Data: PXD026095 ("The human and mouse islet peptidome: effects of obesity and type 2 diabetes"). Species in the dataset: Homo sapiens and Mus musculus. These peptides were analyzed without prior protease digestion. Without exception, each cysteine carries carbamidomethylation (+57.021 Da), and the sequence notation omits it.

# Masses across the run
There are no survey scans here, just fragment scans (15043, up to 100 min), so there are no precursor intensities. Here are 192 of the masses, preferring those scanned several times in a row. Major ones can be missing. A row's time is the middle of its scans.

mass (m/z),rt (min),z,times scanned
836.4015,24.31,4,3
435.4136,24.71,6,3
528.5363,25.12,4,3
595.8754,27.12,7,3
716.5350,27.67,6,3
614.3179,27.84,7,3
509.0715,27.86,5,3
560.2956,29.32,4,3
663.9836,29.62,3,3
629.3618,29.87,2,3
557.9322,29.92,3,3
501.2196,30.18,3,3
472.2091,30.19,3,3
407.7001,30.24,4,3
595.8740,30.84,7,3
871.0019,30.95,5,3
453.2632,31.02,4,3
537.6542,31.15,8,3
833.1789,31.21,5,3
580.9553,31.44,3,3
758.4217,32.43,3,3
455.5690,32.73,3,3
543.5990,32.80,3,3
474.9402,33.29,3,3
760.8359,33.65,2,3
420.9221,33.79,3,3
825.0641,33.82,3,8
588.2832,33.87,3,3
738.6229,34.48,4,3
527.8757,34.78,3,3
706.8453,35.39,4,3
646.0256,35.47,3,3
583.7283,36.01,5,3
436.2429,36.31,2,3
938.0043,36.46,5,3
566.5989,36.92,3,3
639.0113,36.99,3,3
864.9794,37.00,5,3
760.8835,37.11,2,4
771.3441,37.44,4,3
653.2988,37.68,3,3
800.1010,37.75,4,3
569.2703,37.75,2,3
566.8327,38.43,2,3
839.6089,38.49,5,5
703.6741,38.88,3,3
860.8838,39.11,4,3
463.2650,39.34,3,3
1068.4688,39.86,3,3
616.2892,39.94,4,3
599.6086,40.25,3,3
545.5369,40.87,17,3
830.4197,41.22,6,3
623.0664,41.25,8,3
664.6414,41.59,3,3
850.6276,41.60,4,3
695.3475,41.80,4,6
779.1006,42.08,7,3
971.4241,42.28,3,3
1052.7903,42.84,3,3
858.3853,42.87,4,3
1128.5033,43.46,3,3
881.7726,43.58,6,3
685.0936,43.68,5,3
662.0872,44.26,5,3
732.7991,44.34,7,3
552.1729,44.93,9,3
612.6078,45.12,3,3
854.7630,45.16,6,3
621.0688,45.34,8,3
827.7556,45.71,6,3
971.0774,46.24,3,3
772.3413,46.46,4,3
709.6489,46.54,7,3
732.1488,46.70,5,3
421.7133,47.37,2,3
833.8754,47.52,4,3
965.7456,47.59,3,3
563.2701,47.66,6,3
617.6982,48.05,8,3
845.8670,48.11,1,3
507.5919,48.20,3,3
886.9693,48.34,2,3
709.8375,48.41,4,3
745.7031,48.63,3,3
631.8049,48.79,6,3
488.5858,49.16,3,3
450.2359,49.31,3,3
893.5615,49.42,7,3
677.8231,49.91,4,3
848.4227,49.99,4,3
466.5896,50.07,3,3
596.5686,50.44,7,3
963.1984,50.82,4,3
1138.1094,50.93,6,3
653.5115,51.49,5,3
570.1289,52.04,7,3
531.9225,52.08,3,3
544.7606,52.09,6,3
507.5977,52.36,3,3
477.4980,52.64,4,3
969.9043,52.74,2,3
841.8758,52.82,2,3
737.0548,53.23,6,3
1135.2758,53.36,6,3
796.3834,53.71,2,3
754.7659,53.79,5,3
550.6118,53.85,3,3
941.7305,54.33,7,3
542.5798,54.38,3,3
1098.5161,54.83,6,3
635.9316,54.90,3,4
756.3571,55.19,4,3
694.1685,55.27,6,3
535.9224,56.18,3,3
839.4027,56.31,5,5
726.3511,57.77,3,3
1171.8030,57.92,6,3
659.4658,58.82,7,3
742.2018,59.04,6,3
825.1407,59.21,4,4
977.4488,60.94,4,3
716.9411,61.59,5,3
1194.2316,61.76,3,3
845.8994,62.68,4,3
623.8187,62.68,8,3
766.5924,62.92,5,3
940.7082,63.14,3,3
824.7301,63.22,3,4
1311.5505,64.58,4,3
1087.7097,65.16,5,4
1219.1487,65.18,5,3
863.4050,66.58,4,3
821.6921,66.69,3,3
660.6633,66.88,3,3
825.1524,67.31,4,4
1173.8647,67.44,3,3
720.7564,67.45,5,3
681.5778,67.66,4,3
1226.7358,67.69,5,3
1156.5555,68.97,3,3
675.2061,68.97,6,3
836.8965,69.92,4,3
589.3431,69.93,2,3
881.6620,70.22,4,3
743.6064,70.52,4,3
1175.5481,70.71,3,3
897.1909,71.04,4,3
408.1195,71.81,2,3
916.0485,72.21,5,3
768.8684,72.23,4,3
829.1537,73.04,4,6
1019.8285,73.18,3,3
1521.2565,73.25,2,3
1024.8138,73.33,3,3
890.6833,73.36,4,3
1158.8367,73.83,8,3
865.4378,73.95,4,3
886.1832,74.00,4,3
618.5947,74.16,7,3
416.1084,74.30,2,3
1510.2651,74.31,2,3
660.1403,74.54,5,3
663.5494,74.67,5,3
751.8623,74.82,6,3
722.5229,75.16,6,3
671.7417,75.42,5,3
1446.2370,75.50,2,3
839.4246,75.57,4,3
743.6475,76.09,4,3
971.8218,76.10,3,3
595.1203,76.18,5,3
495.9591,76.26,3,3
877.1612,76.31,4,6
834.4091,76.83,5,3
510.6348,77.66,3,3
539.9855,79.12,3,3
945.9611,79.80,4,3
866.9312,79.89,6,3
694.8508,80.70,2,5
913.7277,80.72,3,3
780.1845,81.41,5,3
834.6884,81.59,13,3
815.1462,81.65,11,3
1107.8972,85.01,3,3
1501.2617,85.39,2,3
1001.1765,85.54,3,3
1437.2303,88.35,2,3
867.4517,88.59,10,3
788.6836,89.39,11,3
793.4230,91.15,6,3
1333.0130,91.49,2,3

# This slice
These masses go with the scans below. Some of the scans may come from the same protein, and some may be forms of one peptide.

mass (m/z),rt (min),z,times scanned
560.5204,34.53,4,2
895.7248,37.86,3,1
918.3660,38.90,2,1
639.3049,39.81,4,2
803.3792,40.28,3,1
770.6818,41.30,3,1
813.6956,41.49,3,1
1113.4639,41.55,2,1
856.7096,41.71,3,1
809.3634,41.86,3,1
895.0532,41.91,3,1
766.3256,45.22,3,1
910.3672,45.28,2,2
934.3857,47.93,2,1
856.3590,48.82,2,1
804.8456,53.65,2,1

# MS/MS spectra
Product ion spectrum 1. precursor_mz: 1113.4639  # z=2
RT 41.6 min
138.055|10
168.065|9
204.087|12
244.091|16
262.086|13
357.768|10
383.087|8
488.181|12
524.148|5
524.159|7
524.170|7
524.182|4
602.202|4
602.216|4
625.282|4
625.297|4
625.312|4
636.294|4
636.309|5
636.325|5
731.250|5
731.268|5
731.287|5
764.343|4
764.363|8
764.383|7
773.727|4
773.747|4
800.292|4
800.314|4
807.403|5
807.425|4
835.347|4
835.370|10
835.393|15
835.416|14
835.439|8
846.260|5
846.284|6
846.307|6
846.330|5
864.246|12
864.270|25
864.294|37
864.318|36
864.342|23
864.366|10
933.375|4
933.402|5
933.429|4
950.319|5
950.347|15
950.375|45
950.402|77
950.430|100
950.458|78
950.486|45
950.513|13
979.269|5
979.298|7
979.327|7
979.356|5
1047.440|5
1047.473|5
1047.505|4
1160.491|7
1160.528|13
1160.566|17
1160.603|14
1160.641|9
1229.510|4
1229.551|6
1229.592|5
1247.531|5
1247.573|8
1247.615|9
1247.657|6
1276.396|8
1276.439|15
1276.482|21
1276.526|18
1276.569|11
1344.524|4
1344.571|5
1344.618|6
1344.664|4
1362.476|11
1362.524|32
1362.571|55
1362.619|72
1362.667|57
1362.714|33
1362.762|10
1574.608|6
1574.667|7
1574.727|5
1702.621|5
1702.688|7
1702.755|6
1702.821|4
Ranked matches:
1. RSFSASQADPLSDPDQM(ox)NED - 0.99
Protein: Pro-glucagon (GCG, P01275, Homo sapiens)
Explained peaks:
* 524.170 = y4
* 864.294 = y7
* 979.327 = y8
* 1276.482 = y11
* 636.309 = b6
* 764.363 = b7
* 835.416 = b8
* 950.430 = b9
* 1047.473 = b10
* 1160.566 = b11
* 1247.615 = b12
* 1362.619 = b13
* 1574.727 = b15
* 1702.755 = b16
* 846.284 = y7-H2O
* 933.402 = b9-NH3
* 1229.592 = b12-H2O
* 1344.618 = b13-H2O
* 807.403 = a8
* 488.181 = internal PDQM(ox)
* 625.282 = internal PLSDPD
* 731.268 = internal PDQM(ox)NE

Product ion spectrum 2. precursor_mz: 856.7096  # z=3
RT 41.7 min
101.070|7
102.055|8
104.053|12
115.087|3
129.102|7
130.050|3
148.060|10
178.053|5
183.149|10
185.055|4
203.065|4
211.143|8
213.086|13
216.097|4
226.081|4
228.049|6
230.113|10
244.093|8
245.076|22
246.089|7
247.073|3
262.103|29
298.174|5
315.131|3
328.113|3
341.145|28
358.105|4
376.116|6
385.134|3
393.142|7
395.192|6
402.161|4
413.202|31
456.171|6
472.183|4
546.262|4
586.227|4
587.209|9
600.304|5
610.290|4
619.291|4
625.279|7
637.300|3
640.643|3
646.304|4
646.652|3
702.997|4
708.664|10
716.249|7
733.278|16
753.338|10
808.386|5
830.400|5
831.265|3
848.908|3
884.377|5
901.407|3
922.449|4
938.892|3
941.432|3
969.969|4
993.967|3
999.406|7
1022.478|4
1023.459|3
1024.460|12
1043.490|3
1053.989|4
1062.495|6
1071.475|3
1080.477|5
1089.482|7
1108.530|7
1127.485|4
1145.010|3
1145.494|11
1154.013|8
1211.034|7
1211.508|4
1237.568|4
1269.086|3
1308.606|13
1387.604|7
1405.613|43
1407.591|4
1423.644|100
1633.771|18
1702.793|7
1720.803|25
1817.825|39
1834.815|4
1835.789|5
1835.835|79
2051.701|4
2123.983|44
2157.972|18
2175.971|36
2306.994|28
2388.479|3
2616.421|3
Ranked matches:
1. EEKSRSFSASQADPLSDPDQMNE - 0.99
Protein: Pro-glucagon (GCG, P01275, Homo sapiens)
Explained peaks:
* 148.060 = y1
* 262.103 = y2
* 393.142 = y3
* 733.278 = y6
* 1022.478 = b9
* 1237.568 = b11
* 619.291 = b11++
* 1308.606 = b12
* 1423.644 = b13
* 1633.771 = b15
* 1720.803 = b16
* 1835.835 = b17
* 1024.460 = b19++
* 2175.971 = b20
* 2306.994 = b21
* 1154.013 = b21++
* 1211.034 = b22++
* 130.050 = y1-H2O
* 244.093 = y2-H2O
* 245.076 = y2-NH3
* 376.116 = y3-NH3
* 716.249 = y6-NH3
* 1211.508 = y22-NH3++
* 546.262 = b10-H2O++
* 610.290 = b11-H2O++
* 646.304 = b12-NH3++
* 1405.613 = b13-H2O
* 808.386 = b15-H2O++
* 1702.793 = b16-H2O
* 1817.825 = b17-H2O
* 2157.972 = b20-H2O
* 1145.010 = b21-H2O++
* 102.055 = a1
* 183.149 = internal PL-CO
* 185.055 = internal SD-H2O
* 203.065 = internal SD
* 211.143 = internal PL
* 213.086 = internal DP
* 216.097 = internal SQ
* 246.089 = internal MN
* 298.174 = internal PLS
* 315.131 = internal QAD
* 328.113 = internal DPD
* 341.145 = internal PDQ
* 402.161 = internal SQAD
* 413.202 = internal DPLS
* 456.171 = internal DPDQ
* 472.183 = internal PDQM
* 586.227 = internal PDQMN
* 625.279 = internal PLSDPD
* 101.070 = imm(Q)
* 104.053 = imm(M)

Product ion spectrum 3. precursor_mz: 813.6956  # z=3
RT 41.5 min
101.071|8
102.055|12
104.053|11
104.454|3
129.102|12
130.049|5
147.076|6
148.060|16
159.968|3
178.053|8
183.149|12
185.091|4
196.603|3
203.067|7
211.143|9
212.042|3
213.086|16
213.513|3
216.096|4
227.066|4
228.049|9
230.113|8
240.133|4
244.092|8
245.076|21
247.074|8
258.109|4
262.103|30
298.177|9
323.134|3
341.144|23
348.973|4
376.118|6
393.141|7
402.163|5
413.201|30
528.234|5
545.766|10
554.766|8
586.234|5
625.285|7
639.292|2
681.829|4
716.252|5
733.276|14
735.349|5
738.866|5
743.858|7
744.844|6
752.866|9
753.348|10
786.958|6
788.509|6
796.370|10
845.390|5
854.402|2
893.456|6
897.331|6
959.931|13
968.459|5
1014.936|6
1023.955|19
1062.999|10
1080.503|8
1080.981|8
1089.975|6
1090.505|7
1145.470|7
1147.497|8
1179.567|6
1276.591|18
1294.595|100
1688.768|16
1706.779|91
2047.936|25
Relative to scan 2, the neutral mass is about 129.04 Da lighter. The peaks in common include scan 2's y1, y2, y3 and y6. Shifted by that mass, divided by the ion's charge: scan 2's b9 to 893.456 (b8 here), b11++ to 554.766 (b10++ here), b12 to 1179.567 (b11 here), b13 to 1294.595 (b12 here), b17 to 1706.779 (b16 here).
Ranked matches:
1. EKSRSFSASQADPLSDPDQMNE - 0.90
Protein: Pro-glucagon (GCG, P01275, Homo sapiens)
Explained peaks:
* 148.060 = y1
* 262.103 = y2
* 393.141 = y3
* 733.276 = y6
* 1145.470 = y10
* 893.456 = b8
* 554.766 = b10++
* 1179.567 = b11
* 1294.595 = b12
* 752.866 = b14++
* 796.370 = b15++
* 1706.779 = b16
* 959.931 = b18++
* 1023.955 = b19++
* 130.049 = y1-H2O
* 244.092 = y2-H2O
* 245.076 = y2-NH3
* 376.118 = y3-NH3
* 716.252 = y6-NH3
* 240.133 = b2-H2O
* 1090.505 = b10-H2O
* 545.766 = b10-H2O++
* 1276.591 = b12-H2O
* 639.292 = b12-NH3++
* 743.858 = b14-H2O++
* 1688.768 = b16-H2O
* 845.390 = b16-NH3++
* 1080.981 = b20-NH3++
* 102.055 = a1
* 183.149 = internal PL-CO
* 185.091 = internal DP-CO
* 203.067 = internal SD
* 211.143 = internal PL
* 213.086 = internal DP
* 216.096 = internal SQ
* 341.144 = internal PDQ
* 413.201 = internal DPLS
* 101.071 = imm(Q)
* 104.053 = imm(M)

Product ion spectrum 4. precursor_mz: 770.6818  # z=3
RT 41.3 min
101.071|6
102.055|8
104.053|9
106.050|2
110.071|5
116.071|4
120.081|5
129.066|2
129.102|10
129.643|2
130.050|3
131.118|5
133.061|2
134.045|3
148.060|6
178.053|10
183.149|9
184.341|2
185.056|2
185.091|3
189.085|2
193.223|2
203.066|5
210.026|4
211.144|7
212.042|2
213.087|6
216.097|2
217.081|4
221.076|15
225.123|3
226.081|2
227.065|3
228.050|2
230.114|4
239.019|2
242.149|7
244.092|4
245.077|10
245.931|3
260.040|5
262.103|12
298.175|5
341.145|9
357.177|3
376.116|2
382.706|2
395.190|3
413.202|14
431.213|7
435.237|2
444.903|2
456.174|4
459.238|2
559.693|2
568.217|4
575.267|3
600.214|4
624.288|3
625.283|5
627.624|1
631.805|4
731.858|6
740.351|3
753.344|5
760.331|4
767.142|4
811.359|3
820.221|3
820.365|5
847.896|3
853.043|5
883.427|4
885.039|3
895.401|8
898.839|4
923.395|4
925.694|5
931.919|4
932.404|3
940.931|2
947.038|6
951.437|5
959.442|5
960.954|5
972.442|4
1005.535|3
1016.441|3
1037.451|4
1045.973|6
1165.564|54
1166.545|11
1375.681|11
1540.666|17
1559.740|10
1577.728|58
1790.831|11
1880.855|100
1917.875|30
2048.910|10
Relative to scan 3, the neutral mass is about 129.04 Da lighter. Shared peaks include that scan's y1 and y2. Shifted by that mass, divided by the ion's charge: that scan's b12 to 1165.564 (b11 here), b15++ to 731.858 (b14++ here), b16 to 1577.728 (b15 here), b18++ to 895.401 (b17++ here), b19++ to 959.442 (b18++ here).
Ranked matches:
1. KSRSFSASQADPLSDPDQMNE - 0.90
Protein: Pro-glucagon (GCG, P01275, Homo sapiens)
Explained peaks:
* 148.060 = y1
* 262.103 = y2
* 382.706 = b7++
* 1165.564 = b11
* 631.805 = b12++
* 1375.681 = b13
* 731.858 = b14++
* 1577.728 = b15
* 895.401 = b17++
* 1917.875 = b18
* 959.442 = b18++
* 2048.910 = b19
* 130.050 = y1-H2O
* 244.092 = y2-H2O
* 245.077 = y2-NH3
* 376.116 = y3-NH3
* 1559.740 = b15-H2O
* 1016.441 = b19-NH3++
* 298.175 = internal PLS
* 341.145 = internal PDQ
* 413.202 = internal DPLS
* 101.071 = imm(Q)
* 102.055 = imm(E)
* 104.053 = imm(M)
* 120.081 = imm(F)

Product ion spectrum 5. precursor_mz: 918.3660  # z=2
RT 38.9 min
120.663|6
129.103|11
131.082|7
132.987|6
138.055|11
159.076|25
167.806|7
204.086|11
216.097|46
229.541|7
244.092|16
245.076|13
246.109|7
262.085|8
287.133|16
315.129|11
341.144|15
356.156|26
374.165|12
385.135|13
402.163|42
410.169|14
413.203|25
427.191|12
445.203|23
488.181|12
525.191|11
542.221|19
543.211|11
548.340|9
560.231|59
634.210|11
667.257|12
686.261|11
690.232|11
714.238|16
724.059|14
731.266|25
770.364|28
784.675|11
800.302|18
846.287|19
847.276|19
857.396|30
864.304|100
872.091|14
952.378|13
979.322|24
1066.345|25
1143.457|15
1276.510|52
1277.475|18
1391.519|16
Compared with scan 1, the neutral mass is about 390.20 Da lighter. Recurring here: scan 1's y7, y8 and y11. Shifted by that mass: that scan's b6 to 246.109 (b3 here), b7 to 374.165 (b4 here), b9 to 560.231 (b6 here), b11 to 770.364 (b8 here).
Ranked matches:
1. SASQADPLSDPDQM(ox)NED - 0.99
Protein: Pro-glucagon (GCG, P01275, Homo sapiens)
Explained peaks:
* 864.304 = y7
* 979.322 = y8
* 1066.345 = y9
* 1276.510 = y11
* 1391.519 = y12
* 159.076 = b2
* 246.109 = b3
* 374.165 = b4
* 445.203 = b5
* 560.231 = b6
* 770.364 = b8
* 857.396 = b9
* 245.076 = y2-H2O
* 634.210 = y5-H2O
* 800.302 = y7-CH4SO
* 846.287 = y7-H2O
* 847.276 = y7-NH3
* 356.156 = b4-H2O
* 427.191 = b5-H2O
* 542.221 = b6-H2O
* 543.211 = b6-NH3
* 131.082 = a2
* 216.097 = internal SQ
* 244.092 = internal DQ
* 262.085 = internal M(ox)N
* 287.133 = internal ASQ
* 315.129 = internal QAD
* 341.144 = internal PDQ
* 402.163 = internal SQAD
* 413.203 = internal DPLS
* 488.181 = internal PDQM(ox)
* 731.266 = internal PDQM(ox)NE

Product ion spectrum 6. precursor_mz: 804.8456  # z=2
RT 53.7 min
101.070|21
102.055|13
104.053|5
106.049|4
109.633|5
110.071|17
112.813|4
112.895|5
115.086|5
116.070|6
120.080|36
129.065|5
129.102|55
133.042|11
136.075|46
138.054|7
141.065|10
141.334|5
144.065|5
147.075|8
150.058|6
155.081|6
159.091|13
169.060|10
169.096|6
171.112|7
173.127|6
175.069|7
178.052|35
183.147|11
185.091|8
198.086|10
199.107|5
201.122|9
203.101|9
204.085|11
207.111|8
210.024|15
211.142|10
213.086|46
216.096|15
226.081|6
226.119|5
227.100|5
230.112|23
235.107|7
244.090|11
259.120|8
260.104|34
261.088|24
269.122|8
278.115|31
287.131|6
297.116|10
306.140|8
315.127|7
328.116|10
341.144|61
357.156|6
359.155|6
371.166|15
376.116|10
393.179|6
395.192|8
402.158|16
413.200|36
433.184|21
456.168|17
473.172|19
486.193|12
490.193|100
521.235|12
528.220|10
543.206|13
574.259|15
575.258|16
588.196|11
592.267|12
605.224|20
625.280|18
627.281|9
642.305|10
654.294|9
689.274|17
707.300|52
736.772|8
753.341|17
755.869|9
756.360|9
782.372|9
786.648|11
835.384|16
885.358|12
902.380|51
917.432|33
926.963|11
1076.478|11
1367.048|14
Ranked matches:
1. FSASQADPLSDPDQM - 0.99
Protein: Pro-glucagon (GCG, P01275, Homo sapiens)
Explained peaks:
* 150.058 = y1
* 278.115 = y2
* 490.193 = y4
* 605.224 = y5
* 902.380 = y8
* 235.107 = b2
* 306.140 = b3
* 393.179 = b4
* 521.235 = b5
* 592.267 = b6
* 707.300 = b7
* 917.432 = b9
* 260.104 = y2-H2O
* 261.088 = y2-NH3
* 376.116 = y3-NH3
* 473.172 = y4-NH3
* 588.196 = y5-NH3
* 885.358 = y8-NH3
* 574.259 = b6-H2O
* 207.111 = a2
* 315.127 = internal QAD
* 341.144 = internal PDQ
* 402.158 = internal SQAD
* 413.200 = internal DPLS
* 456.168 = internal DPDQ
* 625.280 = internal PLSDPD
* 101.070 = imm(Q)
* 104.053 = imm(M)
* 120.080 = imm(F)

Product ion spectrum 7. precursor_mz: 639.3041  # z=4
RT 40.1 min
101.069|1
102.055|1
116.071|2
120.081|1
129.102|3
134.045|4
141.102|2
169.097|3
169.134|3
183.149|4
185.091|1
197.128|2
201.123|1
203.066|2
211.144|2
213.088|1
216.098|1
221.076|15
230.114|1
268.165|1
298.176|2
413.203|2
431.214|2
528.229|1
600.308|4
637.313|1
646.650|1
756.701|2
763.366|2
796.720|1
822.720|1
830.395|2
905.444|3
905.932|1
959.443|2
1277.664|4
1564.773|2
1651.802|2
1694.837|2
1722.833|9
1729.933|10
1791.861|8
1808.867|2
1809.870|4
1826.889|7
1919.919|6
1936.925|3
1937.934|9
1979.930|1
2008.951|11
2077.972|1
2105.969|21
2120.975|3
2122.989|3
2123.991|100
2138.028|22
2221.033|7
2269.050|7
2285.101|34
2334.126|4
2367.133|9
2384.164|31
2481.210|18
Ranked matches:
1. RSLQDTEEKSRSFSASQADPLSD - 0.99
Protein: Pro-glucagon (GCG, P01275, Homo sapiens)
Explained peaks:
* 134.045 = y1
* 221.076 = y2
* 431.214 = y4
* 600.308 = b5
* 830.395 = b7
* 959.443 = b8
* 1564.773 = b13
* 1651.802 = b14
* 1722.833 = b15
* 1809.870 = b16
* 905.444 = b16++
* 1937.934 = b17
* 646.650 = b17+++
* 2008.951 = b18
* 2123.991 = b19
* 2221.033 = b20
* 2334.126 = b21
* 203.066 = y2-H2O
* 413.203 = y4-H2O
* 528.229 = y5-H2O
* 1791.861 = b16-H2O
* 1919.919 = b17-H2O
* 2105.969 = b19-H2O
* 1694.837 = a15
* 183.149 = internal PL-CO
* 185.091 = internal DP-CO
* 201.123 = internal SL
* 211.144 = internal PL
* 213.088 = internal DP
* 216.098 = internal SQ
* 298.176 = internal PLS
* 101.069 = imm(Q)
* 102.055 = imm(E)
* 120.081 = imm(F)

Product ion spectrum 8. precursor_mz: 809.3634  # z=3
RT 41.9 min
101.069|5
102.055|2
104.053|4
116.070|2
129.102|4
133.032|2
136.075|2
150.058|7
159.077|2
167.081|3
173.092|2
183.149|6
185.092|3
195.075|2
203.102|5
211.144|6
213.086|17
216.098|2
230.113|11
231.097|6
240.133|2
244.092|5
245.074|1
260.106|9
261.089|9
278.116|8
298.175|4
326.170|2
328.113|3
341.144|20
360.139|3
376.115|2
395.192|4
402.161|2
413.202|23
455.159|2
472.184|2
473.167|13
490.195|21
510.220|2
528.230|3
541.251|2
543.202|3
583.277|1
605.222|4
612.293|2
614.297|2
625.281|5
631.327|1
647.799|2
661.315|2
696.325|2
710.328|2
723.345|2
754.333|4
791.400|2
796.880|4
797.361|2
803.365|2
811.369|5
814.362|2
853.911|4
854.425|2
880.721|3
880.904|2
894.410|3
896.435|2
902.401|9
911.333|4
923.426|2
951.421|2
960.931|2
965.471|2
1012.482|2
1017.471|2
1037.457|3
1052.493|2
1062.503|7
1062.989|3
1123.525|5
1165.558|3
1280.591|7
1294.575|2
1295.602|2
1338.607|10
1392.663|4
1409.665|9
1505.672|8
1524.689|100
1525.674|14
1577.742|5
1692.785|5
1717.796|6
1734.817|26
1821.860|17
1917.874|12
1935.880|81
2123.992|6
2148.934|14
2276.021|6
Relative to scan 6, the neutral mass is about 817.39 Da heavier. The peaks in common include scan 6's y1, y2, y4, y5 and y8. Shifted by that mass: scan 6's b2 to 1052.493 (b9 here), b3 to 1123.525 (b10 here), b5 to 1338.607 (b12 here), b6 to 1409.665 (b13 here), b7 to 1524.689 (b14 here).
Ranked matches:
1. TEEKSRSFSASQADPLSDPDQM - 0.99
Protein: Pro-glucagon (GCG, P01275, Homo sapiens)
Explained peaks:
* 150.058 = y1
* 278.116 = y2
* 490.195 = y4
* 605.222 = y5
* 902.401 = y8
* 231.097 = b2
* 360.139 = b3
* 965.471 = b8
* 1052.493 = b9
* 1123.525 = b10
* 1338.607 = b12
* 1409.665 = b13
* 1524.689 = b14
* 811.369 = b15++
* 1734.817 = b16
* 1821.860 = b17
* 1017.471 = b19++
* 2148.934 = b20
* 260.106 = y2-H2O
* 261.089 = y2-NH3
* 376.115 = y3-NH3
* 472.184 = y4-H2O
* 473.167 = y4-NH3
* 960.931 = y18-H2O++
* 213.086 = b2-H2O
* 696.325 = b13-H2O++
* 754.333 = b14-NH3++
* 1717.796 = b16-NH3
* 203.102 = a2
* 803.365 = precursor-H2O+++
* 159.077 = internal SA
* 183.149 = internal PL-CO
* 211.144 = internal PL
* 216.098 = internal SQ
* 244.092 = internal DQ
* 298.175 = internal PLS
* 326.170 = internal DPL
* 328.113 = internal DPD
* 341.144 = internal PDQ
* 402.161 = internal SQAD
* 413.202 = internal DPLS
* 625.281 = internal PLSDPD
* 101.069 = imm(Q)
* 102.055 = imm(E)
* 104.053 = imm(M)

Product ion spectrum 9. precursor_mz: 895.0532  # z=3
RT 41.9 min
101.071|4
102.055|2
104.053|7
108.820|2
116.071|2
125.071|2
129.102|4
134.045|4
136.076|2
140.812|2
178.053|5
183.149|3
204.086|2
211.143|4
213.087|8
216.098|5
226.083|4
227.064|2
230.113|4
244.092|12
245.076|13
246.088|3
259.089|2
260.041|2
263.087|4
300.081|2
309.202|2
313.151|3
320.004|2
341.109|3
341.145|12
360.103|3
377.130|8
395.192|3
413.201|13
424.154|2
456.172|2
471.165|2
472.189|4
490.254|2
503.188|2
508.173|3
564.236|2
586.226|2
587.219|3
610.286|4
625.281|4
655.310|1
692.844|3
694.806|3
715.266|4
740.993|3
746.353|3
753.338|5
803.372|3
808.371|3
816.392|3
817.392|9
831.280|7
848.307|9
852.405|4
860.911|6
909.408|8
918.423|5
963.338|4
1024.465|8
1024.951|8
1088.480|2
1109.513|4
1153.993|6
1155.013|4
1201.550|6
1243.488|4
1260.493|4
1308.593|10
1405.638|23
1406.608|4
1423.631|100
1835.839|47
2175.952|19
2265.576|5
Against scan 2, the neutral mass is about 115.03 Da heavier. Shared peaks include that scan's b12, b13, b17, b19++, b20 and b21++. Shifted by that mass: that scan's y1 to 263.087 (y2 here), y2 to 377.130 (y3 here), y3 to 508.173 (y4 here), y6 to 848.307 (y7 here).
Ranked matches:
1. EEKSRSFSASQADPLSDPDQMNED - 0.99
Protein: Pro-glucagon (GCG, P01275, Homo sapiens)
Explained peaks:
* 134.045 = y1
* 263.087 = y2
* 377.130 = y3
* 508.173 = y4
* 848.307 = y7
* 963.338 = y8
* 1260.493 = y11
* 259.089 = b2
* 1109.513 = b10
* 1308.593 = b12
* 1423.631 = b13
* 817.392 = b15++
* 860.911 = b16++
* 1835.839 = b17
* 918.423 = b17++
* 1024.465 = b19++
* 2175.952 = b20
* 1088.480 = b20++
* 1153.993 = b21++
* 245.076 = y2-H2O
* 360.103 = y3-NH3
* 831.280 = y7-NH3
* 1243.488 = y11-NH3
* 610.286 = b11-H2O++
* 1405.638 = b13-H2O
* 1406.608 = b13-NH3
* 852.405 = b16-NH3++
* 909.408 = b17-H2O++
* 102.055 = a1
* 183.149 = internal PL-CO
* 211.143 = internal PL
* 213.087 = internal DP
* 216.098 = internal SQ
* 244.092 = internal DQ
* 246.088 = internal MN
* 341.145 = internal PDQ
* 413.201 = internal DPLS
* 456.172 = internal DPDQ
* 503.188 = internal QMNE
* 586.226 = internal PDQMN
* 625.281 = internal PLSDPD
* 715.266 = internal PDQMNE
* 101.071 = imm(Q)
* 104.053 = imm(M)

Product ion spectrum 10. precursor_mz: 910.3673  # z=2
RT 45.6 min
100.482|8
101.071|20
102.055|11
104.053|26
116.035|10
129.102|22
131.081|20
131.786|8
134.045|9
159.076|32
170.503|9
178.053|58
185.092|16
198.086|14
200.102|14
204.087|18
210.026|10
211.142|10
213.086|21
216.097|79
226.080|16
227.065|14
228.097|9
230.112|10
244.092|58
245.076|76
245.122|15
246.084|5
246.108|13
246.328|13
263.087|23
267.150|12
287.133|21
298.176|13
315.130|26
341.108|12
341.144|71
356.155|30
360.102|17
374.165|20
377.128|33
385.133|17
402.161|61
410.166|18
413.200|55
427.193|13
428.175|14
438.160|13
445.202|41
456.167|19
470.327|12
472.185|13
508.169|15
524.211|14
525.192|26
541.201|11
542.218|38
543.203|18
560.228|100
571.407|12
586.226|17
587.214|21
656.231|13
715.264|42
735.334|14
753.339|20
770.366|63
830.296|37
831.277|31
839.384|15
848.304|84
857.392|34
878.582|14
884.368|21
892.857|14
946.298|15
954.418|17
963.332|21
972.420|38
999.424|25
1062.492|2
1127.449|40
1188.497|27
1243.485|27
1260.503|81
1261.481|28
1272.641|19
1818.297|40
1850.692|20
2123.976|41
Relative to scan 5, this peptide measures about 16.00 Da lighter. Recurring here: scan 5's b2, b3, b4, b5, b6, b8 and b9. Shifted by that mass: that scan's y7 to 848.304, y8 to 963.332, y11 to 1260.503.
Ranked matches:
1. SASQADPLSDPDQMNED - 0.99
Protein: Pro-glucagon (GCG, P01275, Homo sapiens)
Explained peaks:
* 134.045 = y1
* 263.087 = y2
* 377.128 = y3
* 508.169 = y4
* 848.304 = y7
* 963.332 = y8
* 1260.503 = y11
* 159.076 = b2
* 246.108 = b3
* 374.165 = b4
* 445.202 = b5
* 560.228 = b6
* 770.366 = b8
* 857.392 = b9
* 972.420 = b10
* 116.035 = y1-H2O
* 245.076 = y2-H2O
* 360.102 = y3-NH3
* 830.296 = y7-H2O
* 831.277 = y7-NH3
* 946.298 = y8-NH3
* 1243.485 = y11-NH3
* 228.097 = b3-H2O
* 356.155 = b4-H2O
* 427.193 = b5-H2O
* 428.175 = b5-NH3
* 542.218 = b6-H2O
* 543.203 = b6-NH3
* 753.339 = b8-NH3
* 839.384 = b9-H2O
* 954.418 = b10-H2O
* 131.081 = a2
* 185.092 = internal DP-CO
* 198.086 = internal SQ-H2O
* 200.102 = internal QA
* 211.142 = internal PL
* 213.086 = internal DP
* 216.097 = internal SQ
* 244.092 = internal DQ
* 287.133 = internal ASQ
* 298.176 = internal PLS
* 315.130 = internal QAD
* 341.144 = internal PDQ
* 402.161 = internal SQAD
* 413.200 = internal DPLS
* 472.185 = internal PDQM
* 586.226 = internal PDQMN
* 715.264 = internal PDQMNE
* 101.071 = imm(Q)
* 102.055 = imm(E)
* 104.053 = imm(M)

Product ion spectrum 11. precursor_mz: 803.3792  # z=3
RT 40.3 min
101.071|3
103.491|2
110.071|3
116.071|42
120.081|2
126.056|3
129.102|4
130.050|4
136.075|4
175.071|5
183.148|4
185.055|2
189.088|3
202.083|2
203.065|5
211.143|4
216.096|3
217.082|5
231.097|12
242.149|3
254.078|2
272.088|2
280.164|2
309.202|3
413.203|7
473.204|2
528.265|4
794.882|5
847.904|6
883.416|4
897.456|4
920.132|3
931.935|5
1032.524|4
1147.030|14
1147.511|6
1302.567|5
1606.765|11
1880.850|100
Ranked matches:
1. LQDTEEKSRSFSASQADPLSDP - 0.90
Protein: Pro-glucagon (GCG, P01275, Homo sapiens)
Explained peaks:
* 116.071 = y1
* 231.097 = y2
* 528.265 = y5
* 242.149 = b2
* 847.904 = b15++
* 883.416 = b16++
* 1880.850 = b17
* 1147.030 = b21++
* 413.203 = y4-H2O
* 931.935 = b17-H2O++
* 175.071 = internal SD-CO
* 183.148 = internal PL-CO
* 185.055 = internal SD-H2O
* 189.088 = internal DT-CO
* 203.065 = internal SD
* 211.143 = internal PL
* 216.096 = internal SQ
* 217.082 = internal DT
* 101.071 = imm(Q)
* 120.081 = imm(F)

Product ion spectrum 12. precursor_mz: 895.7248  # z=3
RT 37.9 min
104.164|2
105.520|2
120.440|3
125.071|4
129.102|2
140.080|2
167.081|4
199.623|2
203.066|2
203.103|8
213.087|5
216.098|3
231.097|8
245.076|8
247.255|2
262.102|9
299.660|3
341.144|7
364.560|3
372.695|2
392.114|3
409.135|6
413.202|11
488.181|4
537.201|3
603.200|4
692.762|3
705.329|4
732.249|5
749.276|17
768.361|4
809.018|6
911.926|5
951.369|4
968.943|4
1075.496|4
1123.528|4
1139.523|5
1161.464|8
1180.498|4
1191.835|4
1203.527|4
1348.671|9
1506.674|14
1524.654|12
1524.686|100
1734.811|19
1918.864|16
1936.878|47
Compared with scan 8, the neutral mass is about 259.08 Da heavier. Recurring here: that scan's b2, b10, b14 and b16. Shifted by that mass: that scan's y1 to 409.135 (y3 here), y2 to 537.201 (y4 here), y4 to 749.276 (y6 here), y8 to 1161.464 (y10 here).
Ranked matches:
1. TEEKSRSFSASQADPLSDPDQM(ox)NE - 0.90
Protein: Pro-glucagon (GCG, P01275, Homo sapiens)
Explained peaks:
* 262.102 = y2
* 409.135 = y3
* 537.201 = y4
* 749.276 = y6
* 1161.464 = y10
* 231.097 = b2
* 1123.528 = b10
* 705.329 = b13++
* 1524.686 = b14
* 1734.811 = b16
* 1936.878 = b18
* 968.943 = b18++
* 245.076 = y2-NH3
* 392.114 = y3-NH3
* 732.249 = y6-NH3
* 213.087 = b2-H2O
* 1506.674 = b14-H2O
* 1918.864 = b18-H2O
* 1203.527 = b22-H2O++
* 203.103 = a2
* 203.066 = internal SD
* 216.098 = internal SQ
* 341.144 = internal PDQ
* 413.202 = internal DPLS
* 488.181 = internal PDQM(ox)

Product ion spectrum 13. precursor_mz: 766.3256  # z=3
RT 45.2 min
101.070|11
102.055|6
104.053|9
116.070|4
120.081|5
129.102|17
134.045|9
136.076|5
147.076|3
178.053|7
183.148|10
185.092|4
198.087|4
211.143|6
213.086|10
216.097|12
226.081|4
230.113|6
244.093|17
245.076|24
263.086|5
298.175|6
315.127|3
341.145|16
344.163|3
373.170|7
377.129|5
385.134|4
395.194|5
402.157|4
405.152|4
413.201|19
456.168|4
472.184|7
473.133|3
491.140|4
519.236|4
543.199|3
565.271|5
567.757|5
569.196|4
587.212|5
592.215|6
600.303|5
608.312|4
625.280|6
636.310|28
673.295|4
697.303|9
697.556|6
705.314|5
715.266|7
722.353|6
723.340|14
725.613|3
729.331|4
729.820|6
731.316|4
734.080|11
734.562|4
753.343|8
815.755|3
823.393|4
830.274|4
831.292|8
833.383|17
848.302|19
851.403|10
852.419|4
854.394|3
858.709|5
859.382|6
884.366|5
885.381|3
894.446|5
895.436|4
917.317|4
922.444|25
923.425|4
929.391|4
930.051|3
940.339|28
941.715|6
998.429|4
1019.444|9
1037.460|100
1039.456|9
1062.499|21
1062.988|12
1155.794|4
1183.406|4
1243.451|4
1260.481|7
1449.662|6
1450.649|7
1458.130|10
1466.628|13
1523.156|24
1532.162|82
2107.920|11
Relative to scan 9, this peptide measures about 386.18 Da lighter. The peaks in common include that scan's y1, y2, y3, y7 and y11. Moved by the same mass: scan 9's b10 to 723.340 (b7 here), b13 to 1037.460 (b10 here), b17 to 1449.662 (b14 here).
Ranked matches:
1. SRSFSASQADPLSDPDQMNED - 0.99
Protein: Pro-glucagon (GCG, P01275, Homo sapiens)
Explained peaks:
* 134.045 = y1
* 263.086 = y2
* 377.129 = y3
* 848.302 = y7
* 1260.481 = y11
* 565.271 = b5
* 636.310 = b6
* 723.340 = b7
* 851.403 = b8
* 922.444 = b9
* 1037.460 = b10
* 519.236 = b10++
* 567.757 = b11++
* 1449.662 = b14
* 245.076 = y2-H2O
* 491.140 = y4-NH3
* 831.292 = y7-NH3
* 833.383 = b8-H2O
* 1019.444 = b10-H2O
* 608.312 = a6
* 894.446 = a9
* 298.175 = internal PLS
* 315.127 = internal QAD
* 341.145 = internal PDQ
* 413.201 = internal DPLS
* 456.168 = internal DPDQ
* 472.184 = internal PDQM
* 625.280 = internal PLSDPD
* 715.266 = internal PDQMNE
* 101.070 = imm(Q)
* 102.055 = imm(E)
* 104.053 = imm(M)
* 120.081 = imm(F)

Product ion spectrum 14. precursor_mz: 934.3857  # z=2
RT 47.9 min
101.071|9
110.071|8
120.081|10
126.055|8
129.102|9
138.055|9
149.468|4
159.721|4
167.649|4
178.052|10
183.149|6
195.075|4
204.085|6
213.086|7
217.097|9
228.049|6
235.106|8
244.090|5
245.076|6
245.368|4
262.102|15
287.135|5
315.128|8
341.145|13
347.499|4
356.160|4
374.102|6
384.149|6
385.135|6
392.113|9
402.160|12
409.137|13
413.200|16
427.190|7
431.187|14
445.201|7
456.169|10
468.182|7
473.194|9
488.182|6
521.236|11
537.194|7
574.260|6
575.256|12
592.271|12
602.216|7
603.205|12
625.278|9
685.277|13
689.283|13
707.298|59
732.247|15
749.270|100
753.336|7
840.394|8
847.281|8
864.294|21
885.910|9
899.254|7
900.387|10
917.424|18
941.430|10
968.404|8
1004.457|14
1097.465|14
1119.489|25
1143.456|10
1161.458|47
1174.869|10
Compared with scan 12, the neutral mass is about 817.40 Da lighter. Shared peaks include scan 12's y2, y3, y4, y6 and y10. Shifted by that mass: that scan's b14 to 707.298 (b7 here), b16 to 917.424 (b9 here), b18 to 1119.489 (b11 here).
Ranked matches:
1. FSASQADPLSDPDQM(ox)NE - 0.99
Protein: Pro-glucagon (GCG, P01275, Homo sapiens)
Explained peaks:
* 262.102 = y2
* 409.137 = y3
* 537.194 = y4
* 749.270 = y6
* 864.294 = y7
* 1161.458 = y10
* 235.106 = b2
* 521.236 = b5
* 592.271 = b6
* 707.298 = b7
* 917.424 = b9
* 1004.457 = b10
* 1119.489 = b11
* 244.090 = y2-H2O
* 245.076 = y2-NH3
* 392.113 = y3-NH3
* 473.194 = y4-CH4SO
* 685.277 = y6-CH4SO
* 732.247 = y6-NH3
* 847.281 = y7-NH3
* 1097.465 = y10-CH4SO
* 1143.456 = y10-H2O
* 217.097 = b2-H2O
* 574.260 = b6-H2O
* 689.283 = b7-H2O
* 900.387 = b9-NH3
* 213.086 = internal DP
* 287.135 = internal ASQ
* 315.128 = internal QAD
* 341.145 = internal PDQ
* 402.160 = internal SQAD
* 413.200 = internal DPLS
* 456.169 = internal DPDQ
* 602.216 = internal PDQM(ox)N
* 625.278 = internal PLSDPD
* 101.071 = imm(Q)
* 120.081 = imm(F)

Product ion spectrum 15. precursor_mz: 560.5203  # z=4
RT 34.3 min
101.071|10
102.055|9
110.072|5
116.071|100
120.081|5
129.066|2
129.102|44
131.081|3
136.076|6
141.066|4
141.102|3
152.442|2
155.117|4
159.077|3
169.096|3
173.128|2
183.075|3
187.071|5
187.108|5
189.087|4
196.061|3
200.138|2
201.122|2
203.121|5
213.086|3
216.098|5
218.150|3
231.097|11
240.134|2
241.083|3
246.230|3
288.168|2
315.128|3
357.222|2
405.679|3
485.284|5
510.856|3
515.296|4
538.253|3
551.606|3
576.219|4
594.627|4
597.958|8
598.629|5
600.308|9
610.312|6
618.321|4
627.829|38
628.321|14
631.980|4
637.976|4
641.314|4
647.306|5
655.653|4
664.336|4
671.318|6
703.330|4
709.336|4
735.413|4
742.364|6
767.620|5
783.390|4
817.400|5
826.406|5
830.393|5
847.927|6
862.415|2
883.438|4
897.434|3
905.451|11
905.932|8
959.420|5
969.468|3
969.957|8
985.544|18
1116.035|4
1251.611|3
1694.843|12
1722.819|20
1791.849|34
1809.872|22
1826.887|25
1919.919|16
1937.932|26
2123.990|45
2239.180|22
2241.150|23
Relative to scan 7, this peptide measures about 315.14 Da lighter. Shared peaks include that scan's b5, b7, b15, b16, b16++, b17 and b19.
Ranked matches:
1. RSLQDTEEKSRSFSASQADP - 0.99
Protein: Pro-glucagon (GCG, P01275, Homo sapiens)
Explained peaks:
* 116.071 = y1
* 231.097 = y2
* 357.222 = b3
* 485.284 = b4
* 600.308 = b5
* 830.393 = b7
* 826.406 = b14++
* 1722.819 = b15
* 1809.872 = b16
* 905.451 = b16++
* 1937.932 = b17
* 969.468 = b17++
* 2123.990 = b19
* 213.086 = y2-H2O
* 817.400 = b14-H2O++
* 1791.849 = b16-H2O
* 1919.919 = b17-H2O
* 1694.843 = a15
* 131.081 = internal SA-CO
* 141.066 = internal SA-H2O
* 159.077 = internal SA
* 173.128 = internal SL-CO
* 187.071 = internal AD
* 201.122 = internal SL
* 216.098 = internal SQ
* 315.128 = internal QAD
* 101.071 = imm(Q)
* 102.055 = imm(E)
* 120.081 = imm(F)

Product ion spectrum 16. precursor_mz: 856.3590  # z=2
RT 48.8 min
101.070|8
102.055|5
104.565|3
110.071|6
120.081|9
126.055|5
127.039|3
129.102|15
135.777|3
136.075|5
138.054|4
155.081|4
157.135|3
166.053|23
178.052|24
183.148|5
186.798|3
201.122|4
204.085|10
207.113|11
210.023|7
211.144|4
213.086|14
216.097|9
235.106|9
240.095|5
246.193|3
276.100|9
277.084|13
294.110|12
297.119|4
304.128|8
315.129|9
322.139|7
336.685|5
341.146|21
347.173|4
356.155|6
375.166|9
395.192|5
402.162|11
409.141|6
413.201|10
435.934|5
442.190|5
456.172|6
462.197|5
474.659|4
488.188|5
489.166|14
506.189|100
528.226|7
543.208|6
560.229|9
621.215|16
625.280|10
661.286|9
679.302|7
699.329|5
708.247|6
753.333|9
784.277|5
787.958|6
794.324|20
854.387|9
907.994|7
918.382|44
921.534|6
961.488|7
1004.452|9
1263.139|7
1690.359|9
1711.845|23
Ranked matches:
1. SFSASQADPLSDPDQM(ox) - 0.99
Protein: Pro-glucagon (GCG, P01275, Homo sapiens)
Explained peaks:
* 166.053 = y1
* 294.110 = y2
* 409.141 = y3
* 506.189 = y4
* 621.215 = y5
* 708.247 = y6
* 918.382 = y8
* 235.106 = b2
* 322.139 = b3
* 679.302 = b7
* 794.324 = b8
* 102.055 = y1-CH4SO
* 276.100 = y2-H2O
* 277.084 = y2-NH3
* 442.190 = y4-CH4SO
* 489.166 = y4-NH3
* 854.387 = y8-CH4SO
* 304.128 = b3-H2O
* 375.166 = b4-H2O
* 462.197 = b5-H2O
* 661.286 = b7-H2O
* 207.113 = a2
* 183.148 = internal PL-CO
* 201.122 = internal LS
* 211.144 = internal PL
* 213.086 = internal DP
* 216.097 = internal SQ
* 315.129 = internal QAD
* 341.146 = internal PDQ
* 402.162 = internal SQAD
* 413.201 = internal DPLS
* 456.172 = internal DPDQ
* 625.280 = internal PLSDPD
* 101.070 = imm(Q)
* 120.081 = imm(F)

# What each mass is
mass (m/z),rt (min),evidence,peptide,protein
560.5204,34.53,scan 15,RSLQDTEEKSRSFSASQADP,GCG
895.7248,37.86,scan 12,TEEKSRSFSASQADPLSDPDQM(ox)NE,GCG
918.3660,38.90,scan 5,SASQADPLSDPDQM(ox)NED,GCG
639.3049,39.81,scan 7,RSLQDTEEKSRSFSASQADPLSD,GCG
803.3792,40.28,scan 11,LQDTEEKSRSFSASQADPLSDP,GCG
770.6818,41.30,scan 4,KSRSFSASQADPLSDPDQMNE,GCG
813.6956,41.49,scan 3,EKSRSFSASQADPLSDPDQMNE,GCG
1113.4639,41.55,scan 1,RSFSASQADPLSDPDQM(ox)NED,GCG
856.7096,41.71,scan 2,EEKSRSFSASQADPLSDPDQMNE,GCG
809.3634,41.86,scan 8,TEEKSRSFSASQADPLSDPDQM,GCG
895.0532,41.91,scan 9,EEKSRSFSASQADPLSDPDQMNED,GCG
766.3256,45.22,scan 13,SRSFSASQADPLSDPDQMNED,GCG
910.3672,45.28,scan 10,SASQADPLSDPDQMNED,GCG
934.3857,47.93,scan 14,FSASQADPLSDPDQM(ox)NE,GCG
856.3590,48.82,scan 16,SFSASQADPLSDPDQM(ox),GCG
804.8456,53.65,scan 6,FSASQADPLSDPDQM,GCG

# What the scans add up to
- Scans 1, 2, 3, 4, 5, 6, 7, 8, 9, 10, 11, 12, 13, 14, 15 and 16: 15 peptides of Pro-glucagon (GCG, P01275, Homo sapiens). These scans cover residues 21-50 of its 180 residues.